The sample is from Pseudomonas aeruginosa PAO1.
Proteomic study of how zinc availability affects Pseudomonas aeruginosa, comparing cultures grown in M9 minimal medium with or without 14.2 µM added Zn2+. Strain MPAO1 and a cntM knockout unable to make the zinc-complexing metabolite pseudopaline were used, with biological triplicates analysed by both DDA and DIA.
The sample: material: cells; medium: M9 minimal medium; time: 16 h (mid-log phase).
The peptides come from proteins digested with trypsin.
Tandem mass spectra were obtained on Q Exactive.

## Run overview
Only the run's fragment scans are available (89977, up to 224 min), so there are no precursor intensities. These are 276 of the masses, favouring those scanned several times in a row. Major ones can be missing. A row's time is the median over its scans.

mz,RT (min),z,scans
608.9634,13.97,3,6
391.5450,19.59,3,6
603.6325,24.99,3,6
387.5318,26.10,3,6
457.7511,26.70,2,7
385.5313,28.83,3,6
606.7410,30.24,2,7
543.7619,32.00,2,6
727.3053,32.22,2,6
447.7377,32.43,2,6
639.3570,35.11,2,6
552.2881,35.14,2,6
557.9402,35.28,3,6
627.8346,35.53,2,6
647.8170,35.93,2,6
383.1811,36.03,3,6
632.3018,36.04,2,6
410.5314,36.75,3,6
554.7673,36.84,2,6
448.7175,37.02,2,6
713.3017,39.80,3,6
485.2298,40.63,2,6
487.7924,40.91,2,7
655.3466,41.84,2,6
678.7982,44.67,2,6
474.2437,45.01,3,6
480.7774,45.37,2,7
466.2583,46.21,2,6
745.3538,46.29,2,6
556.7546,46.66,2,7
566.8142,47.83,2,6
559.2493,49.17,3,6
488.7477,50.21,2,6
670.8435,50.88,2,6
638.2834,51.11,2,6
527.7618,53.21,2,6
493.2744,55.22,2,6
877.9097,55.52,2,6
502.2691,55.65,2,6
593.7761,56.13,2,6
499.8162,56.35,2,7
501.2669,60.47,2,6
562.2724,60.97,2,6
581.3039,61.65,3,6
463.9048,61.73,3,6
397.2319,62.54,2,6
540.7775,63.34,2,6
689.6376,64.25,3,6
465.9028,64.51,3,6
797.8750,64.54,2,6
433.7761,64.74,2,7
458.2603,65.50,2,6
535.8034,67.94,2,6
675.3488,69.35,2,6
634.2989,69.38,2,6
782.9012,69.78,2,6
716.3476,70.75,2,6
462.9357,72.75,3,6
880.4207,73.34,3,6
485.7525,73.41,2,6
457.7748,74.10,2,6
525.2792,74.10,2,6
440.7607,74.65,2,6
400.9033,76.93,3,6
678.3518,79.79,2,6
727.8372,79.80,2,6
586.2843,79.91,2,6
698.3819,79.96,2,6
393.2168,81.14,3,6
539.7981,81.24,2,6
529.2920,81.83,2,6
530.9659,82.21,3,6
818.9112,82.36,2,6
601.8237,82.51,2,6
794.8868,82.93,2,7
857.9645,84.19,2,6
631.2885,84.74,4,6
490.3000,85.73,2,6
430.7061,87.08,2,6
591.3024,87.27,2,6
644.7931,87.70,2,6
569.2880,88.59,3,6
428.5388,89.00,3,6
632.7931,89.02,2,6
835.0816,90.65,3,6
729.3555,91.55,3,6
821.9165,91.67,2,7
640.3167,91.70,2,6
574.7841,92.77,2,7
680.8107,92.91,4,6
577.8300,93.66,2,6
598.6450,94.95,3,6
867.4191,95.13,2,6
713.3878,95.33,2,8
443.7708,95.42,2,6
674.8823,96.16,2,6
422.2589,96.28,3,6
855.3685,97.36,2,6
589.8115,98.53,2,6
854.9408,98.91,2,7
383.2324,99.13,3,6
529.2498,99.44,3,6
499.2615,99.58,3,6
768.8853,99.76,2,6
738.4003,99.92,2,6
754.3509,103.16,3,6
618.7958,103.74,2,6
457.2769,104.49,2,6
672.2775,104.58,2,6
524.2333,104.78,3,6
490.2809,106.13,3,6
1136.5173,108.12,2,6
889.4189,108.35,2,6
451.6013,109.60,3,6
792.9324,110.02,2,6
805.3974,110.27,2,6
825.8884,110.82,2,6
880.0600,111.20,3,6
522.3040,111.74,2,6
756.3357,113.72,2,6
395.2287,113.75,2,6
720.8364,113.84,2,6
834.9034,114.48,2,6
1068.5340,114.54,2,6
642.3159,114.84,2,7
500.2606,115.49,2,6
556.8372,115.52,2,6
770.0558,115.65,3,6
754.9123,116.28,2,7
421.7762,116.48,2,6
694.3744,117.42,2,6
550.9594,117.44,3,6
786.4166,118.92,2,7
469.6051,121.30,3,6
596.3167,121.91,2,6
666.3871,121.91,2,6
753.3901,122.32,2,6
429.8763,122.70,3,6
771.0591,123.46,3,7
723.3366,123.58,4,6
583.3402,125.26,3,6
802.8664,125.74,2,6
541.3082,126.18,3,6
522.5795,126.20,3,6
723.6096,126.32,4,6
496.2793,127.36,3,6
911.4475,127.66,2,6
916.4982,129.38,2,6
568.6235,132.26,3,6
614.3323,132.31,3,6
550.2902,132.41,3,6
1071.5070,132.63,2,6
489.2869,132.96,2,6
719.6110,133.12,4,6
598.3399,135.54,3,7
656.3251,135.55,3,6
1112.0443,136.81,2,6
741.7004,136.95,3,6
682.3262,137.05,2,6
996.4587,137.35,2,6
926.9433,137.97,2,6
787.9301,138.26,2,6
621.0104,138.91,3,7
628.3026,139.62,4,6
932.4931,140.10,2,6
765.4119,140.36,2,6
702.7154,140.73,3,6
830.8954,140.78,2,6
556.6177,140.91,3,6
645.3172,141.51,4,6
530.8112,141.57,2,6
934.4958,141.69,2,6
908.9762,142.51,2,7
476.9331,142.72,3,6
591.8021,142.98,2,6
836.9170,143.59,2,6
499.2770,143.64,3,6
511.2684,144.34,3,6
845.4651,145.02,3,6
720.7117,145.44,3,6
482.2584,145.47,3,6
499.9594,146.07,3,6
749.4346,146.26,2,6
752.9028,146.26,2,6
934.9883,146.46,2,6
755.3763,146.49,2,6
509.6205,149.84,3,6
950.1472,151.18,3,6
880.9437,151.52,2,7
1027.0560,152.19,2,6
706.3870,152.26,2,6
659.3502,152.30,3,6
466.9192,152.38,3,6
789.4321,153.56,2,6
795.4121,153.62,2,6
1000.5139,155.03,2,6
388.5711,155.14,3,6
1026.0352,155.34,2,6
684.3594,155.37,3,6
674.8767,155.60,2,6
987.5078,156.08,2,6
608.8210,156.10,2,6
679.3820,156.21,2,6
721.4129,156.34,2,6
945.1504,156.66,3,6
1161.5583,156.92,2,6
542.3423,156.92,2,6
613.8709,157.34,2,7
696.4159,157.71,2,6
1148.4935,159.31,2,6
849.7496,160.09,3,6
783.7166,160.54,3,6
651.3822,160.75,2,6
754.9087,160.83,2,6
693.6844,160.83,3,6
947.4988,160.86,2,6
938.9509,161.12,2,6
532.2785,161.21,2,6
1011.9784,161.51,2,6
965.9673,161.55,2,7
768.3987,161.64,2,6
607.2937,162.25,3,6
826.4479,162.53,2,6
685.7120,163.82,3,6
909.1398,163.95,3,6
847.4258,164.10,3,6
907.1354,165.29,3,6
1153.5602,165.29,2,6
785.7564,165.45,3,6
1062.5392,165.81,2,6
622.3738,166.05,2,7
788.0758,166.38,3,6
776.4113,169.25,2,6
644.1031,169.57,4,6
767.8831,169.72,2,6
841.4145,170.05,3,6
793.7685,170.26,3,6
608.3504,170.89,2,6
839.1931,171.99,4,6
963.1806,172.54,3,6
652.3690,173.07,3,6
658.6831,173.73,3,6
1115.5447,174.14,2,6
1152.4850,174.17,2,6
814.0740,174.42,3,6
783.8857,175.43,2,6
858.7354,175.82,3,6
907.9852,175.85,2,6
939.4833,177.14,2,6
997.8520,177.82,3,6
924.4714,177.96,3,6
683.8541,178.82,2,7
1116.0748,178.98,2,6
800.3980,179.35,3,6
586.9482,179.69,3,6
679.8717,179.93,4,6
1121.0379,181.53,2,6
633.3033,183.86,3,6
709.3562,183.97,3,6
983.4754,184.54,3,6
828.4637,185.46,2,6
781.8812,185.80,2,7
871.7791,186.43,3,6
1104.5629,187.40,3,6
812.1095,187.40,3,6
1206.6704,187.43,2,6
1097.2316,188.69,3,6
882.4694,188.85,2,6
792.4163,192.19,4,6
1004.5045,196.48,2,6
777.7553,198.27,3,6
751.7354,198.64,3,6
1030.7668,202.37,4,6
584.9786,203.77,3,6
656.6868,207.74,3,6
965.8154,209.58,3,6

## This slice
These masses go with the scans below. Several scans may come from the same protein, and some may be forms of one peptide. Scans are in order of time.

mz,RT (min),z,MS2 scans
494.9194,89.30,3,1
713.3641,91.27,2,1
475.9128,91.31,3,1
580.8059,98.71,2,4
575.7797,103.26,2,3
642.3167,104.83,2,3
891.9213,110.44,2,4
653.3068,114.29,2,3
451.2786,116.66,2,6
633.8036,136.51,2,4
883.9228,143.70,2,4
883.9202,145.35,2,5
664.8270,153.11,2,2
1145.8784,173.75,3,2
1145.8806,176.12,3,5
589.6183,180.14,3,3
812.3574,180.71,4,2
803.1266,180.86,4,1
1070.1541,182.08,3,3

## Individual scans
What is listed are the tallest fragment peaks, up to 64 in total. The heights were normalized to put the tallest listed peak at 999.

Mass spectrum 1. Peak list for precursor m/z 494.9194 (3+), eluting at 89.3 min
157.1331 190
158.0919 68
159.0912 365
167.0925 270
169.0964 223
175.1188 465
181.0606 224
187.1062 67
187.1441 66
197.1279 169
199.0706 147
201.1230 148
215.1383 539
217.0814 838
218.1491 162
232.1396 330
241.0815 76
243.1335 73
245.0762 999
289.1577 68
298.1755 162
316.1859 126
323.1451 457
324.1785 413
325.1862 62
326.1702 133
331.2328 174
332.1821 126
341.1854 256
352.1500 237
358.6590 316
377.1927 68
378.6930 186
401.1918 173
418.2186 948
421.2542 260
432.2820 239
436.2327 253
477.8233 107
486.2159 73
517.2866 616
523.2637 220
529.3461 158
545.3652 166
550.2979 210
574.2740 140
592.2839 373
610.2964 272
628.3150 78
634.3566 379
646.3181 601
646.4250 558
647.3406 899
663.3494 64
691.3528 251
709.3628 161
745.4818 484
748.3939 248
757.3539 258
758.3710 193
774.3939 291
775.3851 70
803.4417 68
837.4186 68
Identified fragments:
  418.2186 y3
  517.2866 y4
  175.1188 y1
  323.1451 b3
  592.2839 b6-H2O
  159.0912 imm(W)
  232.1396 y2
  774.3939 y6
  610.2964 b6
  757.3539 y6-NH3
  436.2327 b4
  691.3528 b7-H2O
  523.2637 b5
  378.6930 y6-H2O++
  401.1918 y3-NH3
  709.3628 b7
  628.3150 y5-H2O
  837.4186 b8
  158.0919 y1-NH3
Proposed sequence: AGH[Carbamidomethyl]ISSVQEVWGR (prob. 60%); or [Carbamidomethyl]-AGHISSVQEVWGR (prob. 15%)
Same sequence; the site is what is uncertain.
Source protein: Porin B (oprB, Q51485), if the peptide is right

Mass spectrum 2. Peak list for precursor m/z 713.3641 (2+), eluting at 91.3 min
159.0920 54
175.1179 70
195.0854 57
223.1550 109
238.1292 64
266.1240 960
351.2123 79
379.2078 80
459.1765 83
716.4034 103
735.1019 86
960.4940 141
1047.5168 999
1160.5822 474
Identified fragments:
  1047.5168 y9
  266.1240 b3
  960.4940 y8
  379.2078 b4
  351.2123 a4
  175.1179 y1
  238.1292 a3
  195.0854 internal-GH
  159.0920 imm(W)
Proposed sequence: AGHISSVQEVWGR (prob. 90%)
Source protein: Porin B (oprB, Q51485)

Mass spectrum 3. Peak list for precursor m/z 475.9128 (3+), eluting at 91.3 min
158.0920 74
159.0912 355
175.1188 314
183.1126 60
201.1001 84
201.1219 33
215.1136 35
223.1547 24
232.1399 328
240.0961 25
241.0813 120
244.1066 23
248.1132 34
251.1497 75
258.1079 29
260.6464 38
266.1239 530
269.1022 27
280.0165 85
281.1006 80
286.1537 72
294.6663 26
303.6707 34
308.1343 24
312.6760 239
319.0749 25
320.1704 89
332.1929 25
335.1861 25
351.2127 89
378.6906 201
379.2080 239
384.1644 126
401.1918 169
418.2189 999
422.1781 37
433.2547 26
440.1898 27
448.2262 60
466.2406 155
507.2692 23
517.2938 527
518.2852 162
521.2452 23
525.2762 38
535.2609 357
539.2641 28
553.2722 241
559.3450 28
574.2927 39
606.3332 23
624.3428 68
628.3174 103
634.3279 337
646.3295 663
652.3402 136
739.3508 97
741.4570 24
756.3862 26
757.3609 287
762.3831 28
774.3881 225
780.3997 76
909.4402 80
The same neutral mass as scan 2, in a different charge state and at about the same time. Shared peaks include that scan's b3, b4 and y1.
Identified fragments:
  418.2189 y3
  646.3295 y5
  266.1239 b3
  535.2609 b6-H2O
  159.0912 imm(W)
  634.3279 b7-H2O
  232.1399 y2
  175.1188 y1
  757.3609 y6-NH3
  553.2722 b6
  379.2080 b4
  774.3881 y6
  378.6906 y6-H2O++
  401.1918 y3-NH3
  466.2406 b5
  652.3402 b7
  628.3174 y5-H2O
  351.2127 a4
  201.1001 y3-NH3++
  909.4402 b9
  780.3997 b8
  251.1497 internal-HI
  158.0920 y1-NH3
  286.1537 internal-VW
  624.3428 a7
  183.1126 internal-IS-H2O
  448.2262 b5-H2O
  525.2762 a6
  215.1136 y2-NH3
  248.1132 b3-H2O
  201.1219 internal-IS
  258.1079 internal-QE
  762.3831 b8-H2O
  240.0961 internal-QE-H2O
  223.1547 internal-HI-CO
  244.1066 internal-WG
Proposed sequence: AGHISSVQEVWGR (prob. 99%)
Source protein: Porin B (oprB, Q51485)

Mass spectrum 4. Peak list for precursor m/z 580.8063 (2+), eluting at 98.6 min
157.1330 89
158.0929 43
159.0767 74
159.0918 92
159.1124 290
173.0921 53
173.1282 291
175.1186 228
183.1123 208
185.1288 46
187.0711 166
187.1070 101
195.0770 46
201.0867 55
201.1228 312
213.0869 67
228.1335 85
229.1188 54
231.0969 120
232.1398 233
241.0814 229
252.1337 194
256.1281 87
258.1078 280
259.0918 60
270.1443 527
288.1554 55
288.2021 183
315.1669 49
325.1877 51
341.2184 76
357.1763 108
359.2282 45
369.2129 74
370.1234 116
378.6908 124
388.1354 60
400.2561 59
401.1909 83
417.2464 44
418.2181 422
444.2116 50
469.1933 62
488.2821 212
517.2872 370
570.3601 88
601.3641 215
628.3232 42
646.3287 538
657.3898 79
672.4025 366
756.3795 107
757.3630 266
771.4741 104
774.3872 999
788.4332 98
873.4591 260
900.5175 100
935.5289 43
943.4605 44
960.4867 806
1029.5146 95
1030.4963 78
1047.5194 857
Against scan 2, the neutral mass is about 265.12 Da lighter. The peaks in common include that scan's y1, y8 and y9.
Identified fragments:
  774.3872 y6
  1047.5194 y9
  960.4867 y8
  646.3287 y5
  270.1443 b3-H2O
  418.2181 y3
  517.2872 y4
  201.1228 b2
  173.1282 a2
  159.1124 internal-SV-CO
  258.1078 internal-QE
  757.3630 y6-NH3
  873.4591 y7
  232.1398 y2
  175.1186 y1
  183.1123 b2-H2O
  378.6908 y6-H2O++
  357.1763 internal-VQE
  756.3795 y6-H2O
  187.1070 internal-SV
  1029.5146 y9-H2O
  159.0918 imm(W)
  228.1335 internal-VQ
  401.1909 y3-NH3
  1030.4963 y9-NH3
  369.2129 b4-H2O
  288.1554 b3
  229.1188 internal-EV
  315.1669 internal-SVQ
  943.4605 y8-NH3
  158.0929 y1-NH3
  628.3232 y5-H2O
Proposed sequence: ISSVQEVWGR (prob. 99%)
Source protein: Porin B (oprB, Q51485)

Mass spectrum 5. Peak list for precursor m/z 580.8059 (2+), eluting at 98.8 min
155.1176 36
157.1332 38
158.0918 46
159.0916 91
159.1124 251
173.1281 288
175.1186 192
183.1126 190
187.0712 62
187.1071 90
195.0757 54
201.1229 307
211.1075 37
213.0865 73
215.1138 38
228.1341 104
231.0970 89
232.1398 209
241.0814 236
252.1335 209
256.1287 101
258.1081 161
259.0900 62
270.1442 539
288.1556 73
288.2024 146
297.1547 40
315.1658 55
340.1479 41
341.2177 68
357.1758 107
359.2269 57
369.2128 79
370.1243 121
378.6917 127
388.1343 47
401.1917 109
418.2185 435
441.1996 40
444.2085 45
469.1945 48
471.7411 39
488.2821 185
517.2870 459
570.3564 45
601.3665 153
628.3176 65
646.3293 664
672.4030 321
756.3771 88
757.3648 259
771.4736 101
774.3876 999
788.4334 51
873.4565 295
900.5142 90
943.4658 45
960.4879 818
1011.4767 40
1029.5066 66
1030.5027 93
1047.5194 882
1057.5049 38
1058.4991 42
The same precursor as scan 4 and at about the same time. Shared peaks include scan 4's y2, y3, y4, y5, y6, y7, y8 and y9.
Identified fragments:
  774.3876 y6
  1047.5194 y9
  960.4879 y8
  646.3293 y5
  270.1442 b3-H2O
  517.2870 y4
  418.2185 y3
  201.1229 b2
  873.4565 y7
  173.1281 a2
  757.3648 y6-NH3
  159.1124 internal-SV-CO
  232.1398 y2
  175.1186 y1
  183.1126 b2-H2O
  258.1081 internal-QE
  378.6917 y6-H2O++
  401.1917 y3-NH3
  357.1758 internal-VQE
  228.1341 internal-VQ
  1030.5027 y9-NH3
  159.0916 imm(W)
  187.1071 internal-SV
  756.3771 y6-H2O
  369.2128 b4-H2O
  288.1556 b3
  1029.5066 y9-H2O
  628.3176 y5-H2O
  315.1658 internal-SVQ
  158.0918 y1-NH3
  444.2085 internal-SVQE
  943.4658 y8-NH3
  297.1547 internal-SVQ-H2O
  471.7411 y8-H2O++
  215.1138 y2-NH3
Proposed sequence: ISSVQEVWGR (prob. 99%)
Source protein: Porin B (oprB, Q51485)

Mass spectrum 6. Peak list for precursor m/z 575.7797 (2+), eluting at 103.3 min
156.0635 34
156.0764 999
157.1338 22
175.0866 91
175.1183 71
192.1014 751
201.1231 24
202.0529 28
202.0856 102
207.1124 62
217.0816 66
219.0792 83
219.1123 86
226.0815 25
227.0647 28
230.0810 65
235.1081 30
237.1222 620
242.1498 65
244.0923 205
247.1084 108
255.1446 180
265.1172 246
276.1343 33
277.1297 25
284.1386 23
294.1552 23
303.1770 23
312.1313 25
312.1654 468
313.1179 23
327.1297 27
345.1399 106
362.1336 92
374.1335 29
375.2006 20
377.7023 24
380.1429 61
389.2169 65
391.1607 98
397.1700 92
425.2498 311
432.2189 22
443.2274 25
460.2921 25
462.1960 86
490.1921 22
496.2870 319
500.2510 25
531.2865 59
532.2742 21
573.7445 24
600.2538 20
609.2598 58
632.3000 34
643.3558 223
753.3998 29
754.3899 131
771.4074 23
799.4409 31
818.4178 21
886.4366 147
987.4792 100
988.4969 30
Identified fragments:
  156.0764 y1
  237.1222 a2
  312.1654 y3
  496.2870 y5
  425.2498 y4
  265.1172 b2
  643.3558 y6
  244.0923 internal-DQ
  255.1446 y2
  886.4366 y8
  754.3899 y7-NH3
  247.1084 b2-H2O
  345.1399 internal-TDQ
  987.4792 y9
  391.1607 internal-DQF
  362.1336 b3-H2O
  219.1123 internal-FA
  462.1960 internal-DQFA
  217.0816 internal-TD
  242.1498 internal-ALG
  389.2169 internal-FALG
  380.1429 b3
  276.1343 internal-QF
  327.1297 internal-TDQ-H2O
  294.1552 y3-H2O
  771.4074 y7
  490.1921 b4-H2O
Proposed sequence: YTDQFALGVH (prob. 99%)
Source protein: Porin B (oprB, Q51485)

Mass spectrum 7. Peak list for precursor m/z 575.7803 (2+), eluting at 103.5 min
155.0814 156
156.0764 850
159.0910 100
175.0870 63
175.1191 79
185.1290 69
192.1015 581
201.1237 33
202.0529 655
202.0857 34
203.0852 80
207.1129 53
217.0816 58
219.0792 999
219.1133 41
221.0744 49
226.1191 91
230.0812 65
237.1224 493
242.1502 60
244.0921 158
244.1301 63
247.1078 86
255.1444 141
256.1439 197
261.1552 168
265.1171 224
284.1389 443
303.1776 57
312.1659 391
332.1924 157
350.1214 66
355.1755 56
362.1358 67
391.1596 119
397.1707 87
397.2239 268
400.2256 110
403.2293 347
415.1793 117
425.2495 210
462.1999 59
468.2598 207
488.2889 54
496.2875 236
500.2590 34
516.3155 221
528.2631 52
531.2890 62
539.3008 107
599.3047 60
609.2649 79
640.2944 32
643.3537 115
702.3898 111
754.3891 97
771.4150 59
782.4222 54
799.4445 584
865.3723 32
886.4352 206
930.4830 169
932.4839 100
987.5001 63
Same precursor as scan 6 and at about the same time. Recurring here: that scan's y1, y2, y3, y4, y5, y6, y7 and y8.
Identified fragments:
  156.0764 y1
  237.1224 a2
  312.1659 y3
  496.2875 y5
  265.1171 b2
  425.2495 y4
  886.4352 y8
  255.1444 y2
  391.1596 internal-DQF
  643.3537 y6
  754.3891 y7-NH3
  247.1078 b2-H2O
  362.1358 b3-H2O
  242.1502 internal-ALG
  462.1999 internal-DQFA
  771.4150 y7
Proposed sequence: YTDQFALGVH (prob. 99%)
Source protein: Porin B (oprB, Q51485)

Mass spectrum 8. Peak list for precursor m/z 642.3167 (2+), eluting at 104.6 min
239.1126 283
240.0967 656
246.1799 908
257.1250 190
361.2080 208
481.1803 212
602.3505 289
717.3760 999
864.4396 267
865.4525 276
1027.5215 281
Identified fragments:
  717.3760 y7
  246.1799 y2
  240.0967 b2-NH3
  602.3505 y6
  239.1126 b2-H2O
  1027.5215 y9
  864.4396 y8
  361.2080 y3
  257.1250 b2
Proposed sequence: QQYFDGALDVK (prob. 99%)
Source protein: Porin B (oprB, Q51485)

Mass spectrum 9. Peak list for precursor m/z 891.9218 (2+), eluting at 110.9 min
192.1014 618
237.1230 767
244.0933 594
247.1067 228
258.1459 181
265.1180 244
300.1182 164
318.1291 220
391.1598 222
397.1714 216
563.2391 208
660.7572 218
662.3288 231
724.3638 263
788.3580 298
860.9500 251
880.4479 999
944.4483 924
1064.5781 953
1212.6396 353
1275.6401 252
Against scan 7, the neutral mass is about 632.28 Da heavier. The peaks in common include that scan's b2. Shifted by that mass: scan 7's y1 to 788.3580 (y6 here), y3 to 944.4483 (y8 here), y6 to 1275.6401 (y11 here).
Identified fragments:
  880.4479 y8-CH4SO
  1064.5781 y10-CH4SO
  944.4483 y8
  237.1230 a2
  788.3580 y6
  724.3638 y6-CH4SO
  1275.6401 y11
  265.1180 b2
  247.1067 b2-H2O
  391.1598 internal-DQF
  258.1459 y2-H2O
Proposed sequence: YTDQFALGVHM[Oxidation]DLEK (prob. 90%)
Source protein: Porin B (oprB, Q51485)

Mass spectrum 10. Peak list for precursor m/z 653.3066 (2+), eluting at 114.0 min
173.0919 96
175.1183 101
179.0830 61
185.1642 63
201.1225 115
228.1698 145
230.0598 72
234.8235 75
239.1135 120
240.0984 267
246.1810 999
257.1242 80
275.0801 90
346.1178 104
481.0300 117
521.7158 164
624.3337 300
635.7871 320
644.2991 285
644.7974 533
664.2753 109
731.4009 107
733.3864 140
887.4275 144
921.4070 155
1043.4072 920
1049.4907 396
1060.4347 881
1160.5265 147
Identified fragments:
  246.1810 y2
  1043.4072 b9-NH3
  1060.4347 b9
  644.7974 p-NH3++
  1049.4907 y9
  624.3337 y6
  644.2991 p-H2O++
  240.0984 b2-NH3
  1160.5265 y10-NH3
  228.1698 y2-H2O
  239.1135 b2-H2O
  664.2753 b5-H2O
  257.1242 b2
Proposed sequence: QQYFDGALDVK, carrying a sodium ion in place of a proton (+21.982 Da) at an undetermined site (prob. 40%)
Source protein: Porin B (oprB, Q51485), if the peptide is right

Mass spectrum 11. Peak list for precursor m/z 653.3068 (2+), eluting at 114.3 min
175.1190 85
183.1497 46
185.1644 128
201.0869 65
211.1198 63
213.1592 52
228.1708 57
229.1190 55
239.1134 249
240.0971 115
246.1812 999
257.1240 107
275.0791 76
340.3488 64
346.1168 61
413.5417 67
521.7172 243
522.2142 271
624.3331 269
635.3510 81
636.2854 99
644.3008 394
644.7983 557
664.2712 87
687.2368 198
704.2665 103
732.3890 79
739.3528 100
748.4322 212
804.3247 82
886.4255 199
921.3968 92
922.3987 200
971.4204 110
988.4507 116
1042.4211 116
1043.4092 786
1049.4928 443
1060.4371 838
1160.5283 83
Compared with scan 8, this peptide measures about 21.98 Da heavier. Shared peaks include that scan's b2 and y2. Moved by the same mass: scan 8's y6 to 624.3331, y7 to 739.3528, y8 to 886.4255, y9 to 1049.4928.
Identified fragments:
  246.1812 y2
  1060.4371 b9
  1043.4092 b9-NH3
  644.7983 p-NH3++
  1049.4928 y9
  644.3008 p-H2O++
  624.3331 y6
  239.1134 b2-H2O
  886.4255 y8
  1042.4211 b9-H2O
  240.0971 b2-NH3
  257.1240 b2
  739.3528 y7
  664.2712 b5-H2O
  1160.5283 y10-NH3
  228.1708 y2-H2O
Proposed sequence: QQYFDGALDVK with a sodium ion in place of a proton (+21.982 Da) (unlocalised) (prob. 90%)
Source protein: Porin B (oprB, Q51485)

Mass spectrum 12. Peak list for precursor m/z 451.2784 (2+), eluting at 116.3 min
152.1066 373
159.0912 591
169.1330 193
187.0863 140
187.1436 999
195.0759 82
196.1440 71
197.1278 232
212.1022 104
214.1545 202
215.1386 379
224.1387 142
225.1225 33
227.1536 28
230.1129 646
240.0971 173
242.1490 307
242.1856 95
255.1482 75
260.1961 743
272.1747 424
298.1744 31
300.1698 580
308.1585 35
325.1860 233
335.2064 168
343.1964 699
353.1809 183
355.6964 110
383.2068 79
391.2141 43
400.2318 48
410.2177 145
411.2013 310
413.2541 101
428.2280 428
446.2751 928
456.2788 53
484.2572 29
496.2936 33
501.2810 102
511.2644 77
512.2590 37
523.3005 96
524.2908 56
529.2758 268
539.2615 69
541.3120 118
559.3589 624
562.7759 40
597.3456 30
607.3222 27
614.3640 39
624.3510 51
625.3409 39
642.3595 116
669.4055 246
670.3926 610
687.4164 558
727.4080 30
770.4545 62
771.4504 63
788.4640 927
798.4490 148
Identified fragments:
  187.1436 a2
  446.2751 y3
  788.4640 y6
  260.1961 y2
  343.1964 b3
  230.1129 internal-TQ
  559.3589 y4
  670.3926 y5-NH3
  159.0912 imm(W)
  300.1698 internal-LW
  687.4164 y5
  428.2280 internal-QLW
  272.1747 internal-LW-CO
  215.1386 b2
  242.1490 internal-QL
  529.2758 internal-TQLW
  325.1860 b3-H2O
  197.1278 b2-H2O
  214.1545 internal-QL-CO
  541.3120 internal-QLWL
  642.3595 b5
  212.1022 internal-TQ-H2O
  413.2541 internal-LWL
  242.1856 y2-H2O
  770.4545 y6-H2O
  456.2788 b4
  624.3510 b5-H2O
  614.3640 a5
Proposed sequence: LTQLWLK (prob. 99%)
Source protein: Porin B (oprB, Q51485)

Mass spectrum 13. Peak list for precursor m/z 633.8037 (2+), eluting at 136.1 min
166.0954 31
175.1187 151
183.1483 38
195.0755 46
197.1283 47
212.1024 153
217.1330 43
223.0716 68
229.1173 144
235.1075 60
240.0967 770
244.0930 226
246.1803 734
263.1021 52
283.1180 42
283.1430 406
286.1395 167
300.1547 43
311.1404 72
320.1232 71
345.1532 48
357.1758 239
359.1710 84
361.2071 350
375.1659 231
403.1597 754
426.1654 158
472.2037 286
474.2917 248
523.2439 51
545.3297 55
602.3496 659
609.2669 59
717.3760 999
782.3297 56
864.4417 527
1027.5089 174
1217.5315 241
Against scan 8, the neutral mass is about 17.03 Da lighter. Recurring here: that scan's y2, y3, y6, y7, y8 and y9. Moved by the same mass: scan 8's b2 to 240.0967.
Identified fragments:
  717.3760 y7
  240.0967 b2
  403.1597 b3
  246.1803 y2
  602.3496 y6
  864.4417 y8
  283.1430 internal-YF-CO
  361.2071 y3
  474.2917 y4
  357.1758 internal-DGAL
  375.1659 a3
  244.0930 internal-DGA
  1027.5089 y9
  426.1654 internal-YFD
  212.1024 a2
  229.1173 internal-LD
  311.1404 internal-YF
  320.1232 internal-FDG
  223.0716 b2-NH3
  235.1075 internal-FD-CO
  545.3297 y5
  263.1021 internal-FD
  300.1547 internal-ALD
Proposed sequence: [Gln->pyro-Glu]-QQYFDGALDVK (prob. 99%)
Source protein: Porin B (oprB, Q51485)

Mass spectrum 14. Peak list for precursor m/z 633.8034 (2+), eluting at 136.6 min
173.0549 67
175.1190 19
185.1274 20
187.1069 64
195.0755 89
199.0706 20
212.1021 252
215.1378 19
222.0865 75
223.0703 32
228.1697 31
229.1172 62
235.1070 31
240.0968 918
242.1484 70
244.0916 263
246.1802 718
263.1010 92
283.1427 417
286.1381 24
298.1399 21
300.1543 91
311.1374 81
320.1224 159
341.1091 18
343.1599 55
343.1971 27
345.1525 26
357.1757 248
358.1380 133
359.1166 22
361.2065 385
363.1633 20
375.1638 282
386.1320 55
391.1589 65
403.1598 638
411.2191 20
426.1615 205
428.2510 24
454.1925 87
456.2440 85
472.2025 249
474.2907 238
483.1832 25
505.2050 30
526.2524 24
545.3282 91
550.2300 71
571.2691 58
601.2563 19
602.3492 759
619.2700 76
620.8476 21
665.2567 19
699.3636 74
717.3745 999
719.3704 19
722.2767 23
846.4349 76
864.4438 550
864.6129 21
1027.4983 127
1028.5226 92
The same precursor as scan 13. Recurring here: that scan's y2, y3, y4, y5, y6, y7, y8 and y9.
Identified fragments:
  717.3745 y7
  240.0968 b2
  602.3492 y6
  246.1802 y2
  403.1598 b3
  864.4438 y8
  283.1427 internal-YF-CO
  361.2065 y3
  375.1638 a3
  244.0916 internal-DGA
  212.1021 a2
  357.1757 internal-DGAL
  474.2907 y4
  426.1615 internal-YFD
  320.1224 internal-FDG
  1027.4983 y9
  263.1010 internal-FD
  545.3282 y5
  300.1543 internal-ALD
  311.1374 internal-YF
  846.4349 y8-H2O
  222.0865 b2-H2O
  699.3636 y7-H2O
  550.2300 b4
  242.1484 internal-GAL
  173.0549 internal-DG
  391.1589 internal-FDGA
  229.1172 internal-LD
  386.1320 b3-NH3
  223.0703 b2-NH3
  228.1697 y2-H2O
  235.1070 internal-FD-CO
  343.1971 y3-H2O
  483.1832 internal-YFDG
  722.2767 b6
  185.1274 internal-AL
  665.2567 b5
Proposed sequence: [Gln->pyro-Glu]-QQYFDGALDVK (prob. 99%)
Source protein: Porin B (oprB, Q51485)

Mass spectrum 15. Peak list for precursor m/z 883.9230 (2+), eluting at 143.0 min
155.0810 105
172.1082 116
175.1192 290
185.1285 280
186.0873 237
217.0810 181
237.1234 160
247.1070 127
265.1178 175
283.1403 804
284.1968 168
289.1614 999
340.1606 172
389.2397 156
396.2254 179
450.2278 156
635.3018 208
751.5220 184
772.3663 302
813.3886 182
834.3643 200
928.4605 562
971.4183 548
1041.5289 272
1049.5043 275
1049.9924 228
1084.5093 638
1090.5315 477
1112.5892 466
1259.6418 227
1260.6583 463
Against scan 9, the neutral mass is about 16.00 Da lighter. Shared peaks include scan 9's b2. Moved by the same mass: that scan's y6 to 772.3663, y8 to 928.4605, y11 to 1259.6418.
Identified fragments:
  928.4605 y8
  1112.5892 y10
  772.3663 y6
  1041.5289 y9
  1259.6418 y11
  635.3018 y5
  265.1178 b2
  237.1234 a2
  389.2397 y3
  247.1070 b2-H2O
Proposed sequence: YTDQFALGVHMDLEK (prob. 99%)
Source protein: Porin B (oprB, Q51485)

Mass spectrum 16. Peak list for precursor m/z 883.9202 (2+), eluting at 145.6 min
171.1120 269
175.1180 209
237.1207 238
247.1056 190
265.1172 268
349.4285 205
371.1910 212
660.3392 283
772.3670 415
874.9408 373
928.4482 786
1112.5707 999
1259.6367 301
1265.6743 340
Same precursor as scan 15, but 3 min later. The peaks in common include scan 15's b2, y6, y8, y10 and y11.
Identified fragments:
  1112.5707 y10
  928.4482 y8
  772.3670 y6
  1259.6367 y11
  171.1120 internal-LG
  265.1172 b2
  237.1207 a2
  247.1056 b2-H2O
Proposed sequence: YTDQFALGVHMDLEK (prob. 90%)
Source protein: Porin B (oprB, Q51485)

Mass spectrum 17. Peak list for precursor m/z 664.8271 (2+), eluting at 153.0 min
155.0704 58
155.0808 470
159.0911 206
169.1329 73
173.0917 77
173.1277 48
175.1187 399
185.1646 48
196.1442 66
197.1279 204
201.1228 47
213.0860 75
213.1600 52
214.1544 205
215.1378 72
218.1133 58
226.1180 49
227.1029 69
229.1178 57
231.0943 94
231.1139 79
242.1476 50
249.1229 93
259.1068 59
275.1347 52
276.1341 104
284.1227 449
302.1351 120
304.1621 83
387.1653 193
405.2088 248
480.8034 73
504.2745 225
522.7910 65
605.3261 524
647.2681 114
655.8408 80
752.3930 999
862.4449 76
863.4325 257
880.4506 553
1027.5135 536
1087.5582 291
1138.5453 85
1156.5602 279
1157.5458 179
Identified fragments:
  752.3930 y6
  880.4506 y7
  1027.5135 y8
  605.3261 y5
  155.0808 b2-H2O
  284.1227 b3-H2O
  175.1187 y1
  1156.5602 y9
  863.4325 y7-NH3
  405.2088 y3
  504.2745 y4
  302.1351 b3
  276.1341 internal-FQ
  249.1229 internal-FT
  1138.5453 y9-H2O
  304.1621 y2
  231.1139 internal-FT-H2O
  173.0917 b2
  862.4449 y7-H2O
  173.1277 internal-TV-CO
  201.1228 internal-TV
Proposed sequence: ATEFQFTVTER (prob. 99%)
Source protein: Porin B (oprB, Q51485)

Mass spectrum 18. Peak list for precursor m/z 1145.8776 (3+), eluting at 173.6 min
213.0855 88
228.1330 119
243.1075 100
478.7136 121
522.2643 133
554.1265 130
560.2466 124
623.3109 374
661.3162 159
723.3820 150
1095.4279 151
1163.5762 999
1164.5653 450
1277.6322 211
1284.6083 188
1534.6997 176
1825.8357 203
Identified fragments:
  1163.5762 y11
  623.3109 y6
  1277.6322 y12
  1825.8357 y17
  1284.6083 b10
  1534.6997 y14
  723.3820 b6
  522.2643 y5
  228.1330 internal-VQ
  243.1075 internal-QN
  213.0855 internal-PD
Proposed sequence: VKYNFAPDWYVQVGAYEQNPSNLETGNGFK (prob. 90%)
Source protein: Porin B (oprB, Q51485)

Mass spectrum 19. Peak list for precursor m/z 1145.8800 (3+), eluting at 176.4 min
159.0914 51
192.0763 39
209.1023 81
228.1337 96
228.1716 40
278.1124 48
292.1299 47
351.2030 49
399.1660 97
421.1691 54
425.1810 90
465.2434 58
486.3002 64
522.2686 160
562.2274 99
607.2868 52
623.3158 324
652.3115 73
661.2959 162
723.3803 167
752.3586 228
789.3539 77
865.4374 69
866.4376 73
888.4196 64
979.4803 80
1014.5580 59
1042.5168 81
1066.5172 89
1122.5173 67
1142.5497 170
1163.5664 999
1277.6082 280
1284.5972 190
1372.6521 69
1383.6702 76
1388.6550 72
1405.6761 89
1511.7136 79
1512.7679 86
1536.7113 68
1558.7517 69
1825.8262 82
The same precursor as scan 18, but 3 min later. Shared peaks include scan 18's b6, b10, y5, y6, y11, y12 and y17.
Identified fragments:
  1163.5664 y11
  623.3158 y6
  1277.6082 y12
  752.3586 y7
  1284.5972 b10
  723.3803 b6
  661.2959 internal-PDWYV
  522.2686 y5
  562.2274 internal-PDWY
  399.1660 internal-PDW
  228.1337 internal-VQ
  425.1810 internal-YNF
  1066.5172 y10
  1405.6761 y13
  1825.8262 y17
  979.4803 y9
  1511.7136 b12
  789.3539 internal-PDWYVQ
  1383.6702 b11
  866.4376 y8 isotope
  1388.6550 y13-NH3
  865.4374 y8
  465.2434 y4
  421.1691 internal-YEQ
  159.0914 imm(W)
  351.2030 y3
  278.1124 internal-YN
  292.1299 internal-GAY
  228.1716 b2
Proposed sequence: VKYNFAPDWYVQVGAYEQNPSNLETGNGFK (prob. 99%)
Source protein: Porin B (oprB, Q51485)

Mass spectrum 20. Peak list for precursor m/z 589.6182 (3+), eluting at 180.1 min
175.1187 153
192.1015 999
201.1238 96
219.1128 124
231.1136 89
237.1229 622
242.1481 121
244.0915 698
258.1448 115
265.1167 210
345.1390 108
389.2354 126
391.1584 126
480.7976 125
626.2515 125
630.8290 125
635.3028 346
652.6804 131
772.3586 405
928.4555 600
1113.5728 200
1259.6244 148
The same neutral mass as scan 15, at another charge, but 37 min later. Shared peaks include scan 15's b2, y3, y5, y6, y8 and y11.
Identified fragments:
  244.0915 internal-DQ
  237.1229 a2
  928.4555 y8
  772.3586 y6
  635.3028 y5
  265.1167 b2
  1259.6244 y11
  391.1584 internal-DQF
  389.2354 y3
  219.1128 internal-FA
  242.1481 internal-ALG
  258.1448 y2-H2O
  345.1390 internal-TDQ
Proposed sequence: YTDQFALGVHMDLEK (prob. 90%)
Source protein: Porin B (oprB, Q51485)

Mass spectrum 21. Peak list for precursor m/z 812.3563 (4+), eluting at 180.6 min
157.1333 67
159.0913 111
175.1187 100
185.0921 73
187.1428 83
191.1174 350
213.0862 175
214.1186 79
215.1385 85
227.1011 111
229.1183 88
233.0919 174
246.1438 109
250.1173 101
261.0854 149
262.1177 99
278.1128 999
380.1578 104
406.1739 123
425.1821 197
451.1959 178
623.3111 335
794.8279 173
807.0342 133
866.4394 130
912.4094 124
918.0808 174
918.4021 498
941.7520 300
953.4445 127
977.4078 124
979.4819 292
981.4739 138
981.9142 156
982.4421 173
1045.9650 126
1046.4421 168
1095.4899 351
Identified fragments:
  278.1128 b2
  1095.4899 y20++
  623.3111 y6
  979.4819 y9
  425.1821 b3
  981.9142 y18++
  261.0854 b2-NH3
  1045.9650 y19++
  159.0913 imm(W)
  250.1173 a2
Proposed sequence: YNFAPDWYVQVGAYEQNPSNLETGNGFK and a calcium ion in place of two protons (+37.947 Da), position not fixed by the fragments (prob. 40%)
Source protein: Porin B (oprB, Q51485), if the peptide is right

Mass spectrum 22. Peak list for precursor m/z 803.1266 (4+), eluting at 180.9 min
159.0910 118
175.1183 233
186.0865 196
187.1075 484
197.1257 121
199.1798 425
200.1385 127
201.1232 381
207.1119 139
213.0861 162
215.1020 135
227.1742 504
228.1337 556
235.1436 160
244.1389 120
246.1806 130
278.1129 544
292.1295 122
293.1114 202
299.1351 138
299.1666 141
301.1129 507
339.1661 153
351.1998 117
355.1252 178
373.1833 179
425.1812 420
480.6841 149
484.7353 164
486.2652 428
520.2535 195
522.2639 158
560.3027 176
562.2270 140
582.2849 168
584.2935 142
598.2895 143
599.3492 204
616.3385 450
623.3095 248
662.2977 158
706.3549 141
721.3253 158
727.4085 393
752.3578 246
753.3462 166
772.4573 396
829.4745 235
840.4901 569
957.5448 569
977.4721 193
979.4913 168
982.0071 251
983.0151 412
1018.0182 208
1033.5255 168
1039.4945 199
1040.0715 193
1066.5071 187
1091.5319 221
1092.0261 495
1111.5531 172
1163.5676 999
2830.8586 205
Identified fragments:
  1163.5676 y11
  228.1337 internal-VGA
  278.1129 b2
  425.1812 b3
  623.3095 y6
  752.3578 y7
  1066.5071 y10
  979.4913 y9
  582.2849 y11++
  522.2639 y5
  562.2270 internal-PDWY
  299.1351 internal-NPS
  292.1295 internal-GAY
  159.0910 imm(W)
  351.1998 y3
Proposed sequence: YNFAPDWYVQVGAYEQNPSNLETGNGFK selected as M+1 (prob. 85%)
Source protein: Porin B (oprB, Q51485)

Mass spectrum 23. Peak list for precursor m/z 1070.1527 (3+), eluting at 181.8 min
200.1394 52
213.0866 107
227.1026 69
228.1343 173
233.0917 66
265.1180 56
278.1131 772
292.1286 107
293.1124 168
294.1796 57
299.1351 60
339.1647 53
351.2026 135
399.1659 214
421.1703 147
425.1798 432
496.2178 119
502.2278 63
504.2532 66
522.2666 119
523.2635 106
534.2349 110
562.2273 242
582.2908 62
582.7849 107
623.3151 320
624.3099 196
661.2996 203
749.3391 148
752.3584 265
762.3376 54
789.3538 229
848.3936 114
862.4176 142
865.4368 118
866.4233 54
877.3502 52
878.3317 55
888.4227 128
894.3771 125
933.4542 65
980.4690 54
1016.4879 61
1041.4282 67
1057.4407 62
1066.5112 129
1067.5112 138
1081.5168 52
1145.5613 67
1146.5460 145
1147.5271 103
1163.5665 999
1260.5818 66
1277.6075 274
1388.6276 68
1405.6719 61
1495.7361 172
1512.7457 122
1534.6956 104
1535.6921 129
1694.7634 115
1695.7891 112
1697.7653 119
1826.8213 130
Compared with scan 18, this peptide measures about 227.17 Da lighter. Recurring here: scan 18's y5, y6, y11, y12 and y14. Shifted by that mass: that scan's b6 to 496.2178 (b4 here), b10 to 1057.4407 (b8 here).
Identified fragments:
  1163.5665 y11
  278.1131 b2
  425.1798 b3
  623.3151 y6
  1277.6075 y12
  752.3584 y7
  562.2273 internal-PDWY
  789.3538 internal-PDWYVQ
  399.1659 internal-PDW
  661.2996 internal-PDWYV
  228.1343 internal-VQ
  293.1124 internal-YE
  421.1703 internal-YEQ
  1146.5460 y11-NH3
  1067.5112 y20-H2O++
  351.2026 y3
  1066.5112 y10
  1535.6921 y14 isotope
  894.3771 b7
  1697.7653 y15
  522.2666 y5
  496.2178 b4
  865.4368 y8
  292.1286 internal-GAY
  213.0866 internal-PD
  1534.6956 y14
  1388.6276 y13-NH3
  1145.5613 y11-H2O
  1260.5818 y12-NH3
  582.2908 y11++
  1057.4407 b8
  1405.6719 y13
  299.1351 internal-NPS
  294.1796 y2
  265.1180 internal-YE-CO
  877.3502 b7-NH3
  200.1394 internal-VQ-CO
Proposed sequence: YNFAPDWYVQVGAYEQNPSNLETGNGFK (prob. 90%)
Source protein: Porin B (oprB, Q51485)

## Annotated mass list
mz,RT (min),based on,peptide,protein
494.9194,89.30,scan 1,AGH[Carbamidomethyl]ISSVQEVWGR (uncertain),"oprB, if the peptide is right"
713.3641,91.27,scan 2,AGHISSVQEVWGR,oprB
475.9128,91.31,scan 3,AGHISSVQEVWGR,oprB
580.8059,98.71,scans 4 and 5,ISSVQEVWGR,oprB
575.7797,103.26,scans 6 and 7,YTDQFALGVH,oprB
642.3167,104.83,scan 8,QQYFDGALDVK,oprB
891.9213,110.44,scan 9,YTDQFALGVHM[Oxidation]DLEK,oprB
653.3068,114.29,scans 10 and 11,"QQYFDGALDVK plus a sodium ion in place of a proton (+21.982 Da), site not determined",oprB
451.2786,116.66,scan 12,LTQLWLK,oprB
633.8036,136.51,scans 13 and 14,[Gln->pyro-Glu]-QQYFDGALDVK,oprB
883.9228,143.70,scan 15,YTDQFALGVHMDLEK,oprB
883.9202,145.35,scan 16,YTDQFALGVHMDLEK,oprB
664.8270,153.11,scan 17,ATEFQFTVTER,oprB
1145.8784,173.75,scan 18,VKYNFAPDWYVQVGAYEQNPSNLETGNGFK,oprB
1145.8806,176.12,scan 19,VKYNFAPDWYVQVGAYEQNPSNLETGNGFK,oprB
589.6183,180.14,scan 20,YTDQFALGVHMDLEK,oprB
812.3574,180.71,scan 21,YNFAPDWYVQVGAYEQNPSNLETGNGFK + a calcium ion in place of two protons (+37.947 Da) (site open) (only a guess),"oprB, if the peptide is right"
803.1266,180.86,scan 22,YNFAPDWYVQVGAYEQNPSNLETGNGFK selected as M+1,oprB
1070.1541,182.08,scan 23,YNFAPDWYVQVGAYEQNPSNLETGNGFK,oprB

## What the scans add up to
- Scans 2, 3, 4, 5, 6, 7, 8, 9, 11, 12, 13, 14, 15, 16, 17, 18, 19, 20, 22 and 23: 9 peptides of Porin B (oprB, Q51485). These scans cover residues 84-98, 104-114, 129-141, 147-164 and 211-240 of its 454 residues. Scans 1, 10 and 21 may belong here too.